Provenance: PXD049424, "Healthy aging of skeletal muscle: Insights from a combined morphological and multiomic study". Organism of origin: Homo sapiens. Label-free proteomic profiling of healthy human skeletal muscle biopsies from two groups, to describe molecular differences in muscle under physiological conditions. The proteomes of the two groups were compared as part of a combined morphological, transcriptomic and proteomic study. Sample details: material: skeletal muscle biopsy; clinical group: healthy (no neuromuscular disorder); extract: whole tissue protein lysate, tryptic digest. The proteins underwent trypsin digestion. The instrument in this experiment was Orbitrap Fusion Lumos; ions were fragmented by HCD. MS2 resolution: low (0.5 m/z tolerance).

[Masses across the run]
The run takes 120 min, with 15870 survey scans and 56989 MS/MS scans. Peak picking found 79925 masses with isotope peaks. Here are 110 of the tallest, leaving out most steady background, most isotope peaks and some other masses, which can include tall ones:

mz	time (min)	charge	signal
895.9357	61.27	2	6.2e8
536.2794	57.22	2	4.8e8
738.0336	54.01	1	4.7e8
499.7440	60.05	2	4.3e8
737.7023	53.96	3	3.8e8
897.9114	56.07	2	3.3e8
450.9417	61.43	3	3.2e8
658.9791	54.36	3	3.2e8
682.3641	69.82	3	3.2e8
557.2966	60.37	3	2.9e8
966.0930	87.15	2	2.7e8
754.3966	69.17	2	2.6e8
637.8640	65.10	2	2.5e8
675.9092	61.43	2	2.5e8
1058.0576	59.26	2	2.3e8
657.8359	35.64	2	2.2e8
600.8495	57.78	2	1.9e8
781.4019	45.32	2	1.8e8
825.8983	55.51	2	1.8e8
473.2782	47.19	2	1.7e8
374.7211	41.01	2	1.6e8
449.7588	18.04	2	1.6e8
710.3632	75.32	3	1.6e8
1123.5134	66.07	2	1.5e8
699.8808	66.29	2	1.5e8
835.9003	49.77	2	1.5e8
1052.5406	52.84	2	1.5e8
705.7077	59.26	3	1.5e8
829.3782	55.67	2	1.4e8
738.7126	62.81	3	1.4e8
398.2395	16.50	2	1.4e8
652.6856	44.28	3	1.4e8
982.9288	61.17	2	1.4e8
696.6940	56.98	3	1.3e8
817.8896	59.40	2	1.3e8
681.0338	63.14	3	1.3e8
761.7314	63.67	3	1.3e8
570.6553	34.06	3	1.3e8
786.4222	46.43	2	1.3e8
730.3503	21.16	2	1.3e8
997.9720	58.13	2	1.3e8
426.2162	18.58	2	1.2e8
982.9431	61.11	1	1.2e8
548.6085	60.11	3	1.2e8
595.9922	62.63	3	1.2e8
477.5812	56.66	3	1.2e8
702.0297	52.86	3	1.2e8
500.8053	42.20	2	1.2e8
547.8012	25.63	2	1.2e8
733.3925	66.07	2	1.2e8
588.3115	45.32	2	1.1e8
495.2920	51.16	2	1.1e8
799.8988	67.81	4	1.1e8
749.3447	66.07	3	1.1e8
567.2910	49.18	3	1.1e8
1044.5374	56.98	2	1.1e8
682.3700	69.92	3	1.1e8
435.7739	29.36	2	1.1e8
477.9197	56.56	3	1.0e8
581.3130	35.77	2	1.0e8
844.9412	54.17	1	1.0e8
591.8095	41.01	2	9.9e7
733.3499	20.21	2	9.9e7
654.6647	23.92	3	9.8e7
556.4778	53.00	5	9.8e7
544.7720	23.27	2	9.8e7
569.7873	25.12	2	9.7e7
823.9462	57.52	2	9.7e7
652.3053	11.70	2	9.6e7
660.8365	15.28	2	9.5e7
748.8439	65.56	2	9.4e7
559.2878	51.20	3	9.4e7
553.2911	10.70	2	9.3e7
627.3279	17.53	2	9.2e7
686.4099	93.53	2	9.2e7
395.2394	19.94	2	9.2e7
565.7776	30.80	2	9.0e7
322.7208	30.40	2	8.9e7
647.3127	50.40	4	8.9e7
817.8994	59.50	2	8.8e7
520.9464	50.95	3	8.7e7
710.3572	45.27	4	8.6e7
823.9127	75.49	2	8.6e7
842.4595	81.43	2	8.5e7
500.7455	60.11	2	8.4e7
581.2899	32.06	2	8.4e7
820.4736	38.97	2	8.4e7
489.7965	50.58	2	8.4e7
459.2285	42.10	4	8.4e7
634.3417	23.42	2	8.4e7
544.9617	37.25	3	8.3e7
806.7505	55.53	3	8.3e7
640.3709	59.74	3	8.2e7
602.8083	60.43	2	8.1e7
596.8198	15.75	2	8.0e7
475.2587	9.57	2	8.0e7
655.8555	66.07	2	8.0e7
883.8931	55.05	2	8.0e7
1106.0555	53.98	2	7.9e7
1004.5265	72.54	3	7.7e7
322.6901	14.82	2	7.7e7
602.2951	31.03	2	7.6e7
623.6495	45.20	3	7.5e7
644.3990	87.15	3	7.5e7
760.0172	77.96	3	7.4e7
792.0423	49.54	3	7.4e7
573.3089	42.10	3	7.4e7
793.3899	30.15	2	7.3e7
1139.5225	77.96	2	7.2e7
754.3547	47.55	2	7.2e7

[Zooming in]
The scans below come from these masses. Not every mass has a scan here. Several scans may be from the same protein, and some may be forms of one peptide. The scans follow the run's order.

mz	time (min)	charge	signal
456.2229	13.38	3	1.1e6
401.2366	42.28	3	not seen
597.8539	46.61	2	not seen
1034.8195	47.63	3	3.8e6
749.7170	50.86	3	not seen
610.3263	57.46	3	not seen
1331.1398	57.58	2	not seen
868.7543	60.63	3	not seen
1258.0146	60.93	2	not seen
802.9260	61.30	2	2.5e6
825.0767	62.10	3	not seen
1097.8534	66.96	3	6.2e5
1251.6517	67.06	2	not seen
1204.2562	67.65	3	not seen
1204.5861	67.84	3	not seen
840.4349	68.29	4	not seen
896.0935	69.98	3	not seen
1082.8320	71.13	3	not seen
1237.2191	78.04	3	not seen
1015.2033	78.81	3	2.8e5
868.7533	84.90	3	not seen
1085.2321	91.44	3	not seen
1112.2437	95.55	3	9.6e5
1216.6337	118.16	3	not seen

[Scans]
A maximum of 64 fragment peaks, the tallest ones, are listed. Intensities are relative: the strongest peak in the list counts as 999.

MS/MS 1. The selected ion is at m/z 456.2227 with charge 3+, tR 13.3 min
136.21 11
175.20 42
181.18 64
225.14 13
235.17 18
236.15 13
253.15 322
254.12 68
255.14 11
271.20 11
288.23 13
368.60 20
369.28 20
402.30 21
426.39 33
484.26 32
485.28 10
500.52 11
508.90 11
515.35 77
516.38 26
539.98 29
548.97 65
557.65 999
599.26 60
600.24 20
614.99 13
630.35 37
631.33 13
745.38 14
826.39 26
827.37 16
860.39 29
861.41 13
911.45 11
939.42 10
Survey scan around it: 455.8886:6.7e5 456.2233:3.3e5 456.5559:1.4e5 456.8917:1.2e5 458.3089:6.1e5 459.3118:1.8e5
Candidate peptides:
1) HDPRDDDLNLR via the M+1 peak [strong, 90%]
2) HDQM[+15.9949]LSVHDIR [very weak, 5%]
Different peptides fit this precursor.
From: Collagen alpha-2(VI) chain (COL6A2, P12110)
Identified fragments for the leading candidate: y(1)+ 175.20, b(2)+ 253.15, b(6)++ 368.60, y(3)+ 402.30, b(7)++ 426.39, y(4)+ 515.35, y(4)+ isotope 516.38, b(9)++ 539.98, y(9)++ 557.65, y(5)+ 630.35, y(5)+ isotope 631.33, y(6)+ 745.38, y(7)+ 860.39, y(7)+ isotope 861.41

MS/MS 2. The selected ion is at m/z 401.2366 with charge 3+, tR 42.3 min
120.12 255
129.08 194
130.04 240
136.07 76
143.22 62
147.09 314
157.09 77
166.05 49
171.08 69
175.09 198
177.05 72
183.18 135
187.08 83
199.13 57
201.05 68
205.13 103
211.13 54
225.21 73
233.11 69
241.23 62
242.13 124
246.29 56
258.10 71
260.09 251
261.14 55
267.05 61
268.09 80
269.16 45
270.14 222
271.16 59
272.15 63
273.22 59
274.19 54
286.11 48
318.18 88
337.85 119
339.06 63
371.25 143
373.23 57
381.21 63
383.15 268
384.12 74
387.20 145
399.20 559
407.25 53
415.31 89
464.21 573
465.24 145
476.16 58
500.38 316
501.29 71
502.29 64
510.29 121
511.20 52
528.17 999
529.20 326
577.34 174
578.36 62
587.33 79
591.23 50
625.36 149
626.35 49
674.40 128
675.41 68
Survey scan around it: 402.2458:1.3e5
Candidate peptides:
1) RLEEPLGFIK [very strong, 99%]
From: Synaptophysin-like protein 2 (SYPL2, Q5VXT5)
Identified fragments: immonium F 120.12, a(1)+ or y(1)-H2O+ 129.08, y(1)-NH3+ 130.04, y(1)+ 147.09, a(2)+ or y(2)-H2O+ 242.13, y(2)+ 260.09, b(2)+ 270.14, y(6)++ 337.85, a(3)+ 371.25, b(3)-H2O+ 381.21, b(3)+ 399.20, y(3)+ 407.25, y(4)+ 464.21, y(4)+ isotope 465.24, b(4)-H2O+ 510.29, b(4)+ or b(9)++ 528.17, y(5)+ 577.34, y(5)+ isotope 578.36, b(5)+ 625.36, b(5)+ isotope 626.35, y(6)+ 674.40, y(6)+ isotope 675.41

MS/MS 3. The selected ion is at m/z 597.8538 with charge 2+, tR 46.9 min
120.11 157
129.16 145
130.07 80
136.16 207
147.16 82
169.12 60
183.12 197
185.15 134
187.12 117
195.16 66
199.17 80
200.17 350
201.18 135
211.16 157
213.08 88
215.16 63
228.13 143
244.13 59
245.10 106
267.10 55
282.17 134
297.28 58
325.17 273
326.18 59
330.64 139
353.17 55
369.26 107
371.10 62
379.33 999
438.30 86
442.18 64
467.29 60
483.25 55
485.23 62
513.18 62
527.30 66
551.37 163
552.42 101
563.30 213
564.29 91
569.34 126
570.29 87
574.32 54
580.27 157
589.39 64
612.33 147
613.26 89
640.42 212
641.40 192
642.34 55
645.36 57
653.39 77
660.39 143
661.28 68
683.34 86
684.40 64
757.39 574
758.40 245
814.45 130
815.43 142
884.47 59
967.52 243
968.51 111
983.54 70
Candidate peptides:
1) NLPLPPPPPPR [strong, 90%]
From: Heterogeneous nuclear ribonucleoprotein K (HNRNPK, P61978)
Identified fragments: a(2)+ 200.17, b(2)-NH3+ 211.16, b(2)+ 228.13, y(5)++ 282.17, a(3)+ 297.28, b(3)+ 325.17, y(6)++ 330.64, y(3)+ 369.26, y(7)++ 379.33, b(4)+ 438.30, y(5)+ 563.30, y(5)+ isotope 564.29, y(6)+ 660.39, y(6)+ isotope 661.28, y(7)+ 757.39, y(7)+ isotope 758.40, y(9)+ 967.52, y(9)+ isotope 968.51

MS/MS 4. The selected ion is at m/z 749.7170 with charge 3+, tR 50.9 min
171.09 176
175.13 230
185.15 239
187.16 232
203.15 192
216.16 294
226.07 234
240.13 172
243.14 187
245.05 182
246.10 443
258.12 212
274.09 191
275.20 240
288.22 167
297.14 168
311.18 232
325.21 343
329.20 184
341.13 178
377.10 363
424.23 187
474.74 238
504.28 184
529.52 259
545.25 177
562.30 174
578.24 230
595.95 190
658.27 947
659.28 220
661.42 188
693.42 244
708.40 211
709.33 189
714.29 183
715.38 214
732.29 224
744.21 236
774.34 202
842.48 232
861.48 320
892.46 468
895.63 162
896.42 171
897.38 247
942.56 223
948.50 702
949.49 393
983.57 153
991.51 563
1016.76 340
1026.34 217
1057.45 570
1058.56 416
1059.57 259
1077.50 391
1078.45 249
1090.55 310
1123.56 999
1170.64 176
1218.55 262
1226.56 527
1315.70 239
Candidate peptides:
1) SKLEQQVEDLESSLEQEKK [very strong, 99%]
From: Myosin-3 (MYH3, P11055)
Identified fragments: b(2)+ 216.16, y(2)+ 275.20, b(3)-H2O+ 311.18, b(3)+ 329.20, y(8)++ 474.74, b(9)++ 529.52, y(10)++ 595.95, y(5)+ 661.42, b(6)+ 714.29, y(6)+ 774.34, y(7)+ 861.48, y(15)++ 895.63, b(8)+ 942.56, y(8)+ 948.50, y(8)+ isotope 949.49, y(17)++ 1016.76, b(9)+ 1057.45, b(9)+ isotope 1058.56, y(9)+ 1077.50, y(9)+ isotope 1078.45, b(10)+ 1170.64

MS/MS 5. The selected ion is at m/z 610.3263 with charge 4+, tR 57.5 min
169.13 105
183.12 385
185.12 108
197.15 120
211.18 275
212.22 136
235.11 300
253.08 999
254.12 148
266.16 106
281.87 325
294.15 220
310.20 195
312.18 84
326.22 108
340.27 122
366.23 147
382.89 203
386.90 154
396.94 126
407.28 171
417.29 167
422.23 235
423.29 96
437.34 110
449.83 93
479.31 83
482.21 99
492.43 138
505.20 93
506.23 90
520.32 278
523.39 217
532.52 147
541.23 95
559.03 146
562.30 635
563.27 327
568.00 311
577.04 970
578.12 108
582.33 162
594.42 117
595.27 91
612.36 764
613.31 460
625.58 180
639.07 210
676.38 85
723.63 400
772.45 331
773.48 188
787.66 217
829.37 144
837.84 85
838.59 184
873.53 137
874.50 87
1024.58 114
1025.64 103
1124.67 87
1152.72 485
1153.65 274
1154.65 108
Candidate peptides: not identified

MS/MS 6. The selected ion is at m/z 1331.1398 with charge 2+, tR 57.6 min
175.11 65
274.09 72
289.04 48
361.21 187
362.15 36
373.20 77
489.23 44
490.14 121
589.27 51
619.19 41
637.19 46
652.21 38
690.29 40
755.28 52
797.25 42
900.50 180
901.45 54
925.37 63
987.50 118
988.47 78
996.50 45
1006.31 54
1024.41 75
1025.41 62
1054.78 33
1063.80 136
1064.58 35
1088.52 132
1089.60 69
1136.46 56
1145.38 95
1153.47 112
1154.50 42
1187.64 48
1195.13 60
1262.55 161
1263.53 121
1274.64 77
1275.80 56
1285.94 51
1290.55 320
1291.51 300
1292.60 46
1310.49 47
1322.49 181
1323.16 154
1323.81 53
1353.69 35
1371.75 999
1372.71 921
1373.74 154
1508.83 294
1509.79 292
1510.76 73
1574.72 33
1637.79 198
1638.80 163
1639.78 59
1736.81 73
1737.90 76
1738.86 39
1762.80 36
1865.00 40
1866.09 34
Candidate peptides:
1) SGEVYTC[+57.0215]QVEHPSVTSPLTVEWR [very strong, 99%]
From: HLA class II histocompatibility antigen, DRB1 beta chain (HLA-DRB1, P01911) (or a close relative)
Identified fragments: y(1)+ 175.11, b(3)+ 274.09, y(2)+ 361.21, y(2)+ isotope 362.15, b(4)+ 373.20, y(3)+ 490.14, y(4)+ 589.27, b(6)-H2O+ 619.19, b(6)+ 637.19, y(5)+ 690.29, b(7)+ 797.25, y(7)+ 900.50, y(7)+ isotope 901.45, b(8)+ 925.37, y(8)+ 987.50, y(8)+ isotope 988.47, a(9)+ 996.50, b(9)-H2O+ 1006.31, b(9)+ 1024.41, b(9)+ isotope 1025.41, y(18)++ 1063.80, y(9)+ 1088.52, y(9)+ isotope 1089.60, b(10)-NH3+ 1136.46, y(19)++ 1145.38, b(10)+ 1153.47, b(10)+ isotope 1154.50, y(10)+ 1187.64, a(11)+ 1262.55, y(11)+ 1274.64, y(11)+ isotope 1275.80, b(11)+ 1290.55, b(11)+ isotope 1291.51, y(12)-H2O+ 1353.69, y(12)+ 1371.75, y(12)+ isotope 1372.71, y(13)+ 1508.83, y(13)+ isotope 1509.79, y(14)+ 1637.79, y(14)+ isotope 1638.80, y(15)+ 1736.81, y(15)+ isotope 1737.90, y(16)+ 1865.00, y(16)+ isotope 1866.09

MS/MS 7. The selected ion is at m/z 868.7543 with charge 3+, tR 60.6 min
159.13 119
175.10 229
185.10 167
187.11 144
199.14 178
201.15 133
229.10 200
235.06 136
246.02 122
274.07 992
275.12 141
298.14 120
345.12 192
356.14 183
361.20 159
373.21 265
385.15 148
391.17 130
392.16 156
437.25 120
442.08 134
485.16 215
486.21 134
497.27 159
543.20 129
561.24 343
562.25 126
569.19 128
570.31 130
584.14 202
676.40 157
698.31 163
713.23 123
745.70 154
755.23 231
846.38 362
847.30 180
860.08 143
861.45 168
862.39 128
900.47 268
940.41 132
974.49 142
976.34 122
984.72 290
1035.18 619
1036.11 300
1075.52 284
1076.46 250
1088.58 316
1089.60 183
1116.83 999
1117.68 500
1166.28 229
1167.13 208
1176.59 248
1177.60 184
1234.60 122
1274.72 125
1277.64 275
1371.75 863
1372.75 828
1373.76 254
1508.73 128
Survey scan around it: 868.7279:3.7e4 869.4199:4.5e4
Relative to scan 6, the neutral mass is about 57.02 Da lighter. Recurring here: scan 6's b(4)+, y(1)+, y(2)+, y(7)+, y(9)+, y(11)+, y(12)+ and y(13)+. Moved by the same mass, divided by the ion's charge: that scan's y(18)++ to 1035.18, y(19)++ to 1116.83.
Candidate peptides:
1) SGEVYTCQVEHPSVTSPLTVEWR [very strong, 99%]
From: HLA class II histocompatibility antigen, DRB1 beta chain (HLA-DRB1, P01911) (or a close relative)
Identified fragments: immonium W 159.13, y(1)+ 175.10, a(3)+ or y(3)++ 246.02, b(3)+ 274.07, a(4)+ 345.12, y(2)+ 361.20, b(4)+ 373.21, y(13)++ 755.23, y(15)-H2O++ 860.08, y(7)+ 900.47, y(17)++ 984.72, y(18)++ 1035.18, y(9)+ 1088.58, y(9)+ isotope 1089.60, y(19)++ 1116.83, y(20)++ 1166.28, y(11)+ 1274.72, y(12)+ 1371.75, y(12)+ isotope 1372.75, y(13)+ 1508.73

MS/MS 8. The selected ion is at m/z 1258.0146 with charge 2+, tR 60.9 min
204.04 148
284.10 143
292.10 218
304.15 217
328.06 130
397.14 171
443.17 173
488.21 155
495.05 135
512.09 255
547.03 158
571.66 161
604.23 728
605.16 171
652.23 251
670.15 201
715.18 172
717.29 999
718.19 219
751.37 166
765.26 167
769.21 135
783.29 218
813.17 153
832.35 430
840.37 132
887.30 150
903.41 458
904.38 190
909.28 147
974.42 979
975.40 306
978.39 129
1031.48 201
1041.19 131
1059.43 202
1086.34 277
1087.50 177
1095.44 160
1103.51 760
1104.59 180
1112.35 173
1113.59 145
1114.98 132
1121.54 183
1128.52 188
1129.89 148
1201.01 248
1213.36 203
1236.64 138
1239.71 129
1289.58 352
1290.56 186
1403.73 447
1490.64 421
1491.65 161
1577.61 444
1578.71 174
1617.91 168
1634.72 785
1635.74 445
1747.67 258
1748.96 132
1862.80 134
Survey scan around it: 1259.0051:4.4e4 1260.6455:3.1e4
Candidate peptides: unassigned

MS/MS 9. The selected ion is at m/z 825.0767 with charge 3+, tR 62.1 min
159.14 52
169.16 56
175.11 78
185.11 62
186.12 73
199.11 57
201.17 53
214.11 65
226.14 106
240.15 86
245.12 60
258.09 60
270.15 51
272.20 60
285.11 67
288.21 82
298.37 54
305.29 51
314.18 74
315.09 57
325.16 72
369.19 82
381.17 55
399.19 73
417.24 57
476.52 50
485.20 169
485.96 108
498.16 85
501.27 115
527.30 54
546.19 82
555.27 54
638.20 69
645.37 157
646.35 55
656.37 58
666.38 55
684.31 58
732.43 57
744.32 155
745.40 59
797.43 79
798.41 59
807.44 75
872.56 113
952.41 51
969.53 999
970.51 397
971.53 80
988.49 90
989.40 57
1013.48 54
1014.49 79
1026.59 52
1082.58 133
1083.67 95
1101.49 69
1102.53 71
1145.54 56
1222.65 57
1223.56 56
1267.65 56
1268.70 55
Candidate peptides:
1) SSVSHSVLSEMQ[+0.9840]VIEQETPVSAK [very weak, 30%]
2) SSVSHSVLSEMQVIEQ[+0.9840]ETPVSAK [very weak, 30%]
3) SSVSHSVLSEMQVIEQETPVSAK via the M+1 peak [very weak, 10%]
From: ADP-ribosylation factor GTPase-activating protein 2 (ARFGAP2, Q8N6H7), if the peptide is right
Identified fragments for the leading candidate: b(2)+ 175.11, y(2)-NH3+ 201.17, y(3)-NH3+ 288.21, y(3)+ 305.29, b(8)++ 399.19, b(5)+ 498.16, y(5)+ 501.27, b(7)-H2O+ 666.38, b(7)+ 684.31, b(8)+ 797.43, y(9)+ 988.49, y(9)+ isotope 989.40, b(10)+ 1013.48, y(10)+ 1101.49

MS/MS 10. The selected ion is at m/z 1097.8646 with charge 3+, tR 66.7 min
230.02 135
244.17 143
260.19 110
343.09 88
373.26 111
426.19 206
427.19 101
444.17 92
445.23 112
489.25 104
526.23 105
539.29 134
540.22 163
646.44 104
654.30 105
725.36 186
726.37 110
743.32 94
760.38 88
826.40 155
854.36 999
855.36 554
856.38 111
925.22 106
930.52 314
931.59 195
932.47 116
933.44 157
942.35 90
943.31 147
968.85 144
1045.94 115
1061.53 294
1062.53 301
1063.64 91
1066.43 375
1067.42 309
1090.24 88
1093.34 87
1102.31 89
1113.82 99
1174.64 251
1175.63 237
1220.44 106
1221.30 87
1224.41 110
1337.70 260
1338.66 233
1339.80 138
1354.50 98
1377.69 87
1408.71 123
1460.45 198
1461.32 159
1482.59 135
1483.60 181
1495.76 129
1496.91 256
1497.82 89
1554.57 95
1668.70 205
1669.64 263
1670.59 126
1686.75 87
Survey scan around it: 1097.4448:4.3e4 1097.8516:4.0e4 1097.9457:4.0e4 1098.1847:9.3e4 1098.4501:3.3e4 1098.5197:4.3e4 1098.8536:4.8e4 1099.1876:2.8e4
Candidate peptides:
1) Q[-17.0265]REEQAEPDGTEVADKTAYLMGLNSSDLLK [very weak, 20%]
2) QREEQ[-17.0265]AEPDGTEVADKTAYLMGLNSSDLLK [very weak, 15%]
Localization is not certain.
From: Myosin-3 (MYH3, P11055), if the peptide is right
Identified fragments for the leading candidate: y(2)+ 260.19, y(3)+ 373.26, y(8)++ 445.23, b(4)+ 526.23, y(10)++ 539.29, b(5)+ 654.30, b(6)+ 725.36, b(6)+ isotope 726.37, a(7)+ 826.40, b(7)+ 854.36, b(7)+ isotope 855.36, b(8)-H2O+ 933.44, b(9)+ 1066.43, b(9)+ isotope 1067.42, y(21)++ 1113.82, b(11)+ 1224.41, b(27)++ 1460.45

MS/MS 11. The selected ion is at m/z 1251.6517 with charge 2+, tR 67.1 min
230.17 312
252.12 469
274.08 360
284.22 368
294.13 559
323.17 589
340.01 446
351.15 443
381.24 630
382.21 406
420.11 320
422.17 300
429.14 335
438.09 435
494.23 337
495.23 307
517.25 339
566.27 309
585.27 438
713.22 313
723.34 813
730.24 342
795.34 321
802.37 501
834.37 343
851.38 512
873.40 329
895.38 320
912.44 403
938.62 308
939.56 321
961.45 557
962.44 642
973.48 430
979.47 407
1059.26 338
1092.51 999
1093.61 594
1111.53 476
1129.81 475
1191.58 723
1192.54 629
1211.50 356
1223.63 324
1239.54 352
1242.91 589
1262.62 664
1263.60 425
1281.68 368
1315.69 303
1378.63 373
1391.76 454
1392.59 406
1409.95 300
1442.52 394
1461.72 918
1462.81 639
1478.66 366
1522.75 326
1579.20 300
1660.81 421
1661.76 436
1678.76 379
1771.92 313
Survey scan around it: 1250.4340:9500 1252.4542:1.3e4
Candidate peptides:
1) GPPVSFQQAQAQAVLQQTQLSM[+15.9949]K via the M+1 peak [very strong, 99%]
From: Collagen alpha-3(V) chain (COL5A3, P25940)
Identified fragments: b(3)+ 252.12, y(2)+ 294.13, a(4)+ 323.17, b(4)+ 351.15, y(3)+ 381.24, b(5)+ 438.09, y(4)+ 494.23, b(6)+ 585.27, b(7)+ 713.22, y(6)+ 723.34, y(14)++ 795.34, y(7)+ 851.38, b(9)-NH3+ or y(16)++ 895.38, b(9)+ 912.44, y(8)+ 979.47, y(9)+ 1092.51, y(9)+ isotope 1093.61, b(11)+ 1111.53, y(10)+ 1191.58, y(10)+ isotope 1192.54, b(12)+ 1239.54, y(11)+ 1262.62, y(11)+ isotope 1263.60, y(13)+ 1461.72, y(13)+ isotope 1462.81, b(15)+ 1522.75, y(15)+ 1660.81, y(15)+ isotope 1661.76

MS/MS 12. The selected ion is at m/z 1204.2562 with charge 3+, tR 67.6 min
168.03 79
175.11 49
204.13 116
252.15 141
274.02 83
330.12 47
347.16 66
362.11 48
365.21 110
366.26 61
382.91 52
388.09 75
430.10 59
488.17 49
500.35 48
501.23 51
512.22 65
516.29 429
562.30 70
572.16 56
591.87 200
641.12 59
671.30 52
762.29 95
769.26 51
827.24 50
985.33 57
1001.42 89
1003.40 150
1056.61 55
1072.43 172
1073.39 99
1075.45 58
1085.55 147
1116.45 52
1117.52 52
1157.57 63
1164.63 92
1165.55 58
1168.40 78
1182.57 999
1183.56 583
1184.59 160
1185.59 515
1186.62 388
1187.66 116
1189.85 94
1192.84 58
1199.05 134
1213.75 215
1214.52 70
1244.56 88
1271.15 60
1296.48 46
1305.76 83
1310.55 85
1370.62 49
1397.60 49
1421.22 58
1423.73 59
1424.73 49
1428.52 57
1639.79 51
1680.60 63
Candidate peptides:
1) HNLFEDNMALPSESVSSLTDLKPPTGSNQASPAR [very strong, 99%]
From: Protein Niban 1 (NIBAN1, Q9BZQ8)
Identified fragments: y(1)+ 175.11, b(2)+ 252.15, b(3)-H2O+ 347.16, b(3)+ 365.21, y(4)+ 430.10, b(4)+ 512.22, y(12)++ 591.87, b(8)+ 1001.42, b(9)+ 1072.43, b(9)+ isotope 1073.39, y(11)+ 1085.55, a(10)+ 1157.57, y(12)-H2O+ 1164.63, y(12)+ 1182.57, y(12)+ isotope 1183.56, b(10)+ 1185.59, b(10)+ isotope 1186.62, y(24)++ 1213.75, y(26)++ 1305.76, y(13)+ 1310.55, y(14)+ 1423.73, y(14)+ isotope 1424.73, y(28)++ 1428.52, y(16)+ 1639.79, y(32)++ 1680.60

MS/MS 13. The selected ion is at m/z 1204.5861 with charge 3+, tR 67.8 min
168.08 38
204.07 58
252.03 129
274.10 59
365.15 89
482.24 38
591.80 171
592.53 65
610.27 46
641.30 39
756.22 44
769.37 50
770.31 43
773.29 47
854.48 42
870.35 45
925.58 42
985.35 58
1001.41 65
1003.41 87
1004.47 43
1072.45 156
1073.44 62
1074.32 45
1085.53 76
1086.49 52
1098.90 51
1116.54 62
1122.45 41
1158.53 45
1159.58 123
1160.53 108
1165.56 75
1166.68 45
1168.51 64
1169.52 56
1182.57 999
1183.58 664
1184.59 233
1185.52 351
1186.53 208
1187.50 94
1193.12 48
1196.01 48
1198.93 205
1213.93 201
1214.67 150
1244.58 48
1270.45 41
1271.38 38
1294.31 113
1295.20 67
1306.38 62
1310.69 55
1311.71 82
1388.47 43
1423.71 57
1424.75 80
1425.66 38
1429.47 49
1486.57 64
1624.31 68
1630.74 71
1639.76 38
Candidate peptides:
1) HNLFEDNMALPSESVSSLTDLKPPTGSNQ[+0.9840]ASPAR [very weak, 25%]
2) HNLFEDNMALPSESVSSLTDLKPPTGSN[+0.9840]QASPAR [very weak, 20%]
3) HNLFEDNMALPSESVSSLTDLKPPTGSNQASPAR via the M+1 peak [very weak, 20%]
From: Protein Niban 1 (NIBAN1, Q9BZQ8), if the peptide is right
Identified fragments for the leading candidate: b(2)+ 252.03, b(3)+ 365.15, b(5)+ 641.30, b(6)+ 756.22, b(7)+ 870.35, b(8)+ 1001.41, b(9)+ 1072.45, b(9)+ isotope 1073.44, b(20)-H2O++ 1085.53, b(10)-NH3+ 1168.51, b(10)-NH3+ isotope 1169.52, y(12)+ 1183.58, y(12)+ isotope 1184.59, b(10)+ 1185.52, b(10)+ isotope 1186.53, precursor-H2O+++ 1198.93, y(24)++ 1213.93, y(26)++ 1306.38, y(13)+ 1311.71, y(14)+ 1424.75, y(31)++ 1624.31

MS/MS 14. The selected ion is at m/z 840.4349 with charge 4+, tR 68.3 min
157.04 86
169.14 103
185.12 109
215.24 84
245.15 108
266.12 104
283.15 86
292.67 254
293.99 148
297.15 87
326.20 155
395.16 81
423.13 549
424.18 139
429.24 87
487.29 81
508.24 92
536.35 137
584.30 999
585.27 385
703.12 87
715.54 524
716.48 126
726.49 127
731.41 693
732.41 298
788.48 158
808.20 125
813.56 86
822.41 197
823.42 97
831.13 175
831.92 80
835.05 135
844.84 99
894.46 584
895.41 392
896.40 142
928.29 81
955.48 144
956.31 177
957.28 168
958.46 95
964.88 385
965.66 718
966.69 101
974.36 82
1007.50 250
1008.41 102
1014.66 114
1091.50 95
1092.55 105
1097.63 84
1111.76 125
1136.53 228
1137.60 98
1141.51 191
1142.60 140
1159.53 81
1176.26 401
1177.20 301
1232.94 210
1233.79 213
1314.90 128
Candidate peptides:
1) ALDEPAKTESVSKDNTLEPPVELYFPAQLR via the M+1 peak [moderate, 65%]
2) ALDEPAKTESVSKDN[+0.9840]TLEPPVELYFPAQLR [very weak, 20%]
The 1 Da shift has two readings: isotope or deamidation.
From: Muscular LMNA-interacting protein (MLIP, Q5VWP3)
Identified fragments for the leading candidate: a(2)+ or y(1)-H2O+ 157.04, b(2)+ 185.12, y(5)++ 292.67, b(4)+ 429.24, y(4)+ 487.29, b(5)-H2O+ 508.24, y(5)+ 584.30, y(5)+ isotope 585.27, y(12)++ 715.54, y(6)+ 731.41, y(6)+ isotope 732.41, b(16)-H2O++ 835.05, y(22)+++ 844.84, y(7)+ 894.46, y(7)+ isotope 895.41, b(9)+ 955.48, b(18)++ 964.88, y(8)+ 1007.50, y(8)+ isotope 1008.41, b(21)++ 1111.76, y(9)+ 1136.53, y(9)+ isotope 1137.60, b(11)+ 1141.51, b(11)+ isotope 1142.60, b(22)++ 1176.26

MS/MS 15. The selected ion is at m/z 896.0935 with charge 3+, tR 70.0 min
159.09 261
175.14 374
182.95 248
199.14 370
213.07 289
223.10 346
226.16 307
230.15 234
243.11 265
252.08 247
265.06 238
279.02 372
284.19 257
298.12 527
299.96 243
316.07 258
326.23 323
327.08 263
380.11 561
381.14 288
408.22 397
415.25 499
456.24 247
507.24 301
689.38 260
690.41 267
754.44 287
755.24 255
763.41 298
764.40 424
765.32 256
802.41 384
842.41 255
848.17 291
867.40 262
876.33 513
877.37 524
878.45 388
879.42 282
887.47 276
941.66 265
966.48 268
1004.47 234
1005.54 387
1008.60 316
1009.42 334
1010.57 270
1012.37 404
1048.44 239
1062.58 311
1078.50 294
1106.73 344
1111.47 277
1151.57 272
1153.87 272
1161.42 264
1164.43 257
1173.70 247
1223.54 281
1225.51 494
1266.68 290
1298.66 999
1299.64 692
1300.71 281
Candidate peptides: no peptide assigned

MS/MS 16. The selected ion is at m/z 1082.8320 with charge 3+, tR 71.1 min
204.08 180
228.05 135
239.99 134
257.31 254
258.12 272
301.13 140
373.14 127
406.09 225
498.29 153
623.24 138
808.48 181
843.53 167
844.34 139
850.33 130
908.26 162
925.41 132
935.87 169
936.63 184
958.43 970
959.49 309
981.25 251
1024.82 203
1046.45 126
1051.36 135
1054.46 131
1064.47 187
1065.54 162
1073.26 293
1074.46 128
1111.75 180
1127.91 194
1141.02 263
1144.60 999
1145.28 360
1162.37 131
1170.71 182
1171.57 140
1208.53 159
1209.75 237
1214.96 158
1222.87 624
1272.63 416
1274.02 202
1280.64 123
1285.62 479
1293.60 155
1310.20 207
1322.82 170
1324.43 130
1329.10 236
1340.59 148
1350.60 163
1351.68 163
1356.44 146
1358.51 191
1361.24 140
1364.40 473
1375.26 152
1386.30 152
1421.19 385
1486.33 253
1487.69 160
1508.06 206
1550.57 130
Candidate peptides:
1) IRLDETDDPDDYGDRESGC[+57.0215]SFVLALMQK via the M+1 peak [moderate, 80%]
From: Calpain-1 catalytic subunit (CAPN1, P07384), if the peptide is right
Identified fragments: y(2)-NH3+ 258.12, y(3)+ 406.09, b(4)+ 498.29, b(7)+ 843.53, b(8)+ 958.43, b(8)+ isotope 959.49, y(17)++ 981.25, y(20)++ 1144.60, b(10)+ 1170.71, b(10)+ isotope 1171.57, b(21)++ 1222.87, b(11)+ 1285.62, y(23)++ 1310.20, y(12)+ 1340.59, b(24)++ 1364.40, b(26)++ 1486.33, b(13)-H2O+ 1487.69, b(27)++ 1550.57

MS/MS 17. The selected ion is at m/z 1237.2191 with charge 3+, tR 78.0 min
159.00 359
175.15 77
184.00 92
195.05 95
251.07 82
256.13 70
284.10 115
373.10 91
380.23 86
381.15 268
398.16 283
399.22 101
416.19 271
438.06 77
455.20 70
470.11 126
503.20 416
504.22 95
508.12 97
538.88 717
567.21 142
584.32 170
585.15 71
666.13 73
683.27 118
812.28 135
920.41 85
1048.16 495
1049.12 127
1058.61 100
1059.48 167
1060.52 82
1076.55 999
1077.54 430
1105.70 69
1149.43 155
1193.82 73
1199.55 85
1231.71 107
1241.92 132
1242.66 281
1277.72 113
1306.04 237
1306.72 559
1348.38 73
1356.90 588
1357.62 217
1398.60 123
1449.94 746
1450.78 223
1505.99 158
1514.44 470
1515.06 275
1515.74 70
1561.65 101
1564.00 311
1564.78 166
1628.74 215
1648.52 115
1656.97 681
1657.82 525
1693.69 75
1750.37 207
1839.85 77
Candidate peptides:
1) NPWGEVEWTGAWSDSSSEWNNVDPYERDQLR [very strong, 99%]
From: Calpain-1 catalytic subunit (CAPN1, P07384)
Identified fragments: immonium W 159.00, y(1)+ 175.15, a(2)+ 184.00, b(2)-NH3+ 195.05, b(3)-H2O+ 380.23, b(3)-NH3+ 381.15, b(3)+ 398.16, b(3)+ isotope 399.22, y(3)+ 416.19, b(4)-NH3+ 438.06, b(4)+ 455.20, y(8)++ 538.88, b(5)-NH3+ 567.21, b(5)+ 584.32, b(5)+ isotope 585.15, b(6)-NH3+ 666.13, b(6)+ 683.27, b(7)+ 812.28, y(17)++ 1048.16, y(8)-H2O+ 1058.61, y(8)-NH3+ 1059.48, y(8)-NH3+ isotope 1060.52, y(8)+ 1076.55, y(8)+ isotope 1077.54, y(18)++ 1105.70, y(19)++ 1149.43, a(11)+ or y(30)+++ 1199.55, y(20)++ 1241.92, y(21)++ 1277.72, y(22)++ 1306.04, y(23)++ 1356.90, y(24)++ 1449.94, y(25)++ 1514.44, y(26)++ 1564.00, y(28)++ 1656.97

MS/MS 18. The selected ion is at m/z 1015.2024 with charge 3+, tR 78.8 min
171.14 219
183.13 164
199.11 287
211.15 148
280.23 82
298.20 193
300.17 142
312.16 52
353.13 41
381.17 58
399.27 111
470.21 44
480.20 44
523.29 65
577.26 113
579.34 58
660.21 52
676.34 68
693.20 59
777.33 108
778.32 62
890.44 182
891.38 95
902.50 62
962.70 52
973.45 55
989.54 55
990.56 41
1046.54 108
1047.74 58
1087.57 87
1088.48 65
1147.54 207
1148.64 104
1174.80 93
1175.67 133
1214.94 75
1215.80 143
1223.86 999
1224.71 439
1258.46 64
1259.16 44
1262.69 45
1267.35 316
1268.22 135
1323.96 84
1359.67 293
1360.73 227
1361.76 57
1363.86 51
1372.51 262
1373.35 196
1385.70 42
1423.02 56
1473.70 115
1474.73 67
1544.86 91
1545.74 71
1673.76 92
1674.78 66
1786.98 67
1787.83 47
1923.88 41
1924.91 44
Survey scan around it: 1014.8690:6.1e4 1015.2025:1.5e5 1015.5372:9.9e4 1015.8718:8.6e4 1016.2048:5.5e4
Candidate peptides:
1) VVTPLSPPTNLHLEANPDTGVLTVSWER via the M+1 peak [weak, 55%]
2) VVTPLSPPTN[+0.9840]LHLEANPDTGVLTVSWER [very weak, 15%]
3) VVTPLSPPTNLHLEAN[+0.9840]PDTGVLTVSWER [very weak, 15%]
From: Fibronectin (FN1, P02751)
Identified fragments for the leading candidate: a(2)+ 171.14, b(2)+ 199.11, b(3)+ 300.17, y(4)+ 577.26, b(6)-H2O+ 579.34, y(6)+ 777.33, y(6)+ isotope 778.32, y(7)+ 890.44, y(7)+ isotope 891.38, y(17)++ 962.70, y(9)+ 1046.54, y(10)+ 1147.54, y(10)+ isotope 1148.64, y(22)++ 1223.86, y(11)+ 1262.69, y(23)++ 1267.35, y(24)++ 1323.96, y(12)+ 1359.67, y(12)+ isotope 1360.73, y(25)++ 1372.51, y(26)++ 1423.02, y(13)+ 1473.70, y(13)+ isotope 1474.73, y(14)+ 1544.86, y(14)+ isotope 1545.74, y(15)+ 1673.76, y(15)+ isotope 1674.78, y(16)+ 1786.98, y(16)+ isotope 1787.83, y(17)+ 1923.88, y(17)+ isotope 1924.91

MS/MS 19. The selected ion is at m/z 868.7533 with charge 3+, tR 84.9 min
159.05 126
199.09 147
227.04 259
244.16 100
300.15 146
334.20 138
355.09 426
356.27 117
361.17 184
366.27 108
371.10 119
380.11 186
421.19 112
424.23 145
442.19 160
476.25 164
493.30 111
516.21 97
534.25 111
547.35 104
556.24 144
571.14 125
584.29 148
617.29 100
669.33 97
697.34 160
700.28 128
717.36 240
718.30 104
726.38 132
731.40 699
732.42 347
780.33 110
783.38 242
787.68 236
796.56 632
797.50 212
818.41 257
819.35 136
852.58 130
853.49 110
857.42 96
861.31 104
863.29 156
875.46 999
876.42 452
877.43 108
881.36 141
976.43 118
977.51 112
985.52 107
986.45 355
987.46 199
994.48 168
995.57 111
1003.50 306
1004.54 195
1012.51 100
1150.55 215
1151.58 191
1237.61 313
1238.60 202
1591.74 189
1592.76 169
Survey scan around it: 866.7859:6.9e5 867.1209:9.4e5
Candidate peptides:
1) YSFWLTTIPEQSFQ[+0.9840]GSPSADTLK [weak, 50%]
2) YSFWLTTIPEQ[+0.9840]SFQGSPSADTLK [weak, 40%]
3) YSFWLTTIPEQSFQGSPSADTLK via the M+1 peak [very weak, 5%]
From: Collagen alpha-2(IV) chain (COL4A2, P08572)
Identified fragments for the leading candidate: immonium W 159.05, y(3)+ 361.17, y(7)++ 366.27, b(3)-H2O+ 380.11, y(4)+ 476.25, y(5)+ 547.35, a(4)+ 556.24, b(4)+ 584.29, y(6)-NH3+ 617.29, a(5)+ 669.33, b(5)+ 697.34, y(7)+ 731.40, y(7)+ isotope 732.42, b(6)-H2O+ 780.33, y(15)++ 796.56, y(8)+ 818.41, y(8)+ isotope 819.35, y(9)-H2O+ 857.42, y(9)+ 875.46, y(9)+ isotope 876.42, b(7)-H2O+ 881.36, b(17)++ 986.45, b(8)-H2O+ 994.48, b(8)-H2O+ isotope 995.57, y(10)+ 1004.54, b(8)+ 1012.51, y(12)+ or b(10)+ 1238.60

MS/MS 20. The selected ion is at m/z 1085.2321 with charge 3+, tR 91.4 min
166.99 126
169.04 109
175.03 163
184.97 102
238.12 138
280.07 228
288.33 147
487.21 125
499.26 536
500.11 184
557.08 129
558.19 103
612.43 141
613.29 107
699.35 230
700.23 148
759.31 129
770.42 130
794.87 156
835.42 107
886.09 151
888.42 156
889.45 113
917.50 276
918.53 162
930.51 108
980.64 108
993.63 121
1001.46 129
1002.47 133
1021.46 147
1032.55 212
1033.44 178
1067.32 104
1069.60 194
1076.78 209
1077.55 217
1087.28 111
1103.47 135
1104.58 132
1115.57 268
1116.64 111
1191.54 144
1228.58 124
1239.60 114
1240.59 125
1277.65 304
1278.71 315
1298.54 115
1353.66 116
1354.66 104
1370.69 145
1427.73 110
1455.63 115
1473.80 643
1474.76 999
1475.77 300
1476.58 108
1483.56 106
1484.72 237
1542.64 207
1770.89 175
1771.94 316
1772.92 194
Candidate peptides:
1) ASSQLSGQELNPSALPSLPVSSADFASLPNLR [very strong, 99%]
From: Muscular LMNA-interacting protein (MLIP, Q5VWP3)
Identified fragments: y(1)+ 175.03, y(2)+ 288.33, b(5)+ 487.21, y(4)+ 499.26, y(4)+ isotope 500.11, y(5)+ 612.43, y(6)+ 699.35, b(8)+ 759.31, y(7)+ 770.42, y(17)++ 886.09, b(9)+ 888.42, b(9)+ isotope 889.45, y(8)+ 917.50, y(8)+ isotope 918.53, b(19)-H2O++ 930.51, b(10)+ 1001.46, y(20)++ 1021.46, y(9)+ 1032.55, y(9)+ isotope 1033.44, y(10)+ 1103.47, b(11)+ 1115.57, b(11)+ isotope 1116.64, y(12)+ 1277.65, b(14)-NH3+ 1353.66, b(14)-NH3+ isotope 1354.66, b(14)+ 1370.69, y(14)+ 1473.80, b(30)-H2O++ 1474.76, y(17)+ 1770.89

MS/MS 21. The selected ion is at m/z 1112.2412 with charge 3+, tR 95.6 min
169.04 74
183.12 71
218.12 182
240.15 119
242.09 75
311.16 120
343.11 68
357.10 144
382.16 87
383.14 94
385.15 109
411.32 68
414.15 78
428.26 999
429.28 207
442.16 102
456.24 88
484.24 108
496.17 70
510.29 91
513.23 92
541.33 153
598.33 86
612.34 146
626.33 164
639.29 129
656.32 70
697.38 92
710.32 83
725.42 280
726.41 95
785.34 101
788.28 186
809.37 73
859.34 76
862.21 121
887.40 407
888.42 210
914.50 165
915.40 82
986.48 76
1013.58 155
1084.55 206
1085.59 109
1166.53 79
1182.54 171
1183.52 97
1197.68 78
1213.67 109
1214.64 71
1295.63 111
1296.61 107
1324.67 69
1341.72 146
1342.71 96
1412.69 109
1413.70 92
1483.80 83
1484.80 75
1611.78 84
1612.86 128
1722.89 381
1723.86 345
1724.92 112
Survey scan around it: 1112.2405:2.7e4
Candidate peptides:
1) IQDVGLVPMGGVMSGAVPAAAAQEAVEEDIPIAK via the M+1 peak [strong, 90%]
From: Large ribosomal subunit protein bL12m (MRPL12, P52815)
Identified fragments: y(2)+ 218.12, b(2)+ 242.09, b(3)+ 357.10, y(4)-NH3+ 411.32, y(4)+ 428.26, y(4)+ isotope 429.28, b(4)+ 456.24, b(5)-NH3+ 496.17, b(5)+ 513.23, y(5)+ 541.33, a(6)+ 598.33, b(6)+ 626.33, y(6)-NH3+ 639.29, y(6)+ 656.32, a(7)+ 697.38, b(7)+ 725.42, b(7)+ isotope 726.41, y(7)+ 785.34, y(17)++ 862.21, y(8)+ 914.50, y(8)+ isotope 915.40, y(9)+ 1013.58, y(10)+ 1084.55, y(10)+ isotope 1085.59, b(12)+ 1166.53, y(25)-NH3++ or y(25)-H2O++ 1182.54, y(11)+ 1213.67, y(11)+ isotope 1214.64, y(12)-NH3+ 1324.67, y(12)+ 1341.72, y(12)+ isotope 1342.71, y(13)+ 1412.69, y(14)+ 1483.80, y(14)+ isotope 1484.80, b(17)+ 1611.78, y(17)+ 1722.89, y(17)+ isotope 1723.86

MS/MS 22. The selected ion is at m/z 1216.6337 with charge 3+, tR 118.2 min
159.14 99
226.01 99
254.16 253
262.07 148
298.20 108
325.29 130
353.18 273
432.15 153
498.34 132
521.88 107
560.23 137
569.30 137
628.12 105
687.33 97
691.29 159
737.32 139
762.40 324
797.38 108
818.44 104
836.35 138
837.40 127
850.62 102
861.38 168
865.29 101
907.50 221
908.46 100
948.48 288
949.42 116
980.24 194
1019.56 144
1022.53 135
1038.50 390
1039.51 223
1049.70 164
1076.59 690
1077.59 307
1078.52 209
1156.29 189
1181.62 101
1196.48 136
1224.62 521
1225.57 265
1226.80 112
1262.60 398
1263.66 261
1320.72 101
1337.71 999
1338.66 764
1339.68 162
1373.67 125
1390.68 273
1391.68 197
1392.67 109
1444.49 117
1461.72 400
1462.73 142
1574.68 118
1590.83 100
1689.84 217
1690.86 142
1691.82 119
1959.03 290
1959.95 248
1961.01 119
Candidate peptides:
1) ALEQGHTVAMWIPGVVPLSSLAQWGASVAMQAVSR [very strong, 99%]
From: Perilipin-1 (PLIN1, O60240)
Identified fragments: immonium W 159.14, y(2)+ 262.07, y(4)+ 432.15, y(5)+ 560.23, y(6)+ 691.29, b(7)+ 737.32, y(7)+ 762.40, b(8)-H2O+ 818.44, b(8)+ 836.35, y(8)+ 861.38, b(9)+ 907.50, b(9)+ isotope 908.46, y(9)+ 948.48, y(9)+ isotope 949.42, y(19)++ 980.24, y(10)+ 1019.56, b(10)+ 1038.50, b(10)+ isotope 1039.51, y(11)+ 1076.59, y(11)+ isotope 1077.59, y(23)++ 1156.29, b(11)+ 1224.62, b(11)+ isotope 1225.57, y(12)+ 1262.60, y(12)+ isotope 1263.66, b(12)-NH3+ 1320.72, b(12)+ 1337.71, b(12)+ isotope 1338.66, y(13)-NH3+ 1373.67, y(13)+ 1390.68, y(13)+ isotope 1391.68, y(14)+ 1461.72, y(14)+ isotope 1462.73, y(15)+ 1574.68, b(15)+ 1590.83, b(16)+ 1689.84, b(16)+ isotope 1690.86, y(19)+ 1959.03, y(19)+ isotope 1959.95

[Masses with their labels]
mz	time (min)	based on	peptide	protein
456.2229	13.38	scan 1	HDPRDDDLNLR via the M+1 peak	COL6A2
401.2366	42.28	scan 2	RLEEPLGFIK	SYPL2
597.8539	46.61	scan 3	NLPLPPPPPPR	HNRNPK
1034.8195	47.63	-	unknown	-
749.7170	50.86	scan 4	SKLEQQVEDLESSLEQEKK	MYH3
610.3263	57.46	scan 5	unknown	-
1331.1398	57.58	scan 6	SGEVYTC[+57.0215]QVEHPSVTSPLTVEWR	HLA-DRB1 (or a close relative)
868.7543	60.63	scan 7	SGEVYTCQVEHPSVTSPLTVEWR	HLA-DRB1 (or a close relative)
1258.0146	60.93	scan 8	unknown	-
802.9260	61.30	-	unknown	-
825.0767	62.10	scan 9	SSVSHSVLSEMQ[+0.9840]VIEQETPVSAK (only a guess)	ARFGAP2, if the peptide is right
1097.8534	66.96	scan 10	Q[-17.0265]REEQAEPDGTEVADKTAYLMGLNSSDLLK (only a guess)	MYH3, if the peptide is right
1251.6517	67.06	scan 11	GPPVSFQQAQAQAVLQQTQLSM[+15.9949]K via the M+1 peak	COL5A3
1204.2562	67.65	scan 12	HNLFEDNMALPSESVSSLTDLKPPTGSNQASPAR	NIBAN1
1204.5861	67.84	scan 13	HNLFEDNMALPSESVSSLTDLKPPTGSNQ[+0.9840]ASPAR (only a guess)	NIBAN1, if the peptide is right
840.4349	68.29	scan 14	ALDEPAKTESVSKDNTLEPPVELYFPAQLR via the M+1 peak (uncertain)	MLIP
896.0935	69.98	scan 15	unknown	-
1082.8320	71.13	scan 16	IRLDETDDPDDYGDRESGC[+57.0215]SFVLALMQK via the M+1 peak (uncertain)	CAPN1, if the peptide is right
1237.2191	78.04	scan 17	NPWGEVEWTGAWSDSSSEWNNVDPYERDQLR	CAPN1
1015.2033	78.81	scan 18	VVTPLSPPTNLHLEANPDTGVLTVSWER via the M+1 peak (modification uncertain)	FN1
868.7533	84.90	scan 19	YSFWLTTIPEQSFQ[+0.9840]GSPSADTLK (modification uncertain)	COL4A2
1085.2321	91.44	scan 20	ASSQLSGQELNPSALPSLPVSSADFASLPNLR	MLIP
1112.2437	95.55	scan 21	IQDVGLVPMGGVMSGAVPAAAAQEAVEEDIPIAK via the M+1 peak	MRPL12
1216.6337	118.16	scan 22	ALEQGHTVAMWIPGVVPLSSLAQWGASVAMQAVSR	PLIN1

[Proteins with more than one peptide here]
- Scans 14 and 20: 2 peptides of Muscular LMNA-interacting protein (MLIP, Q5VWP3). These scans cover residues 627-658 and 764-793 of its 993 residues.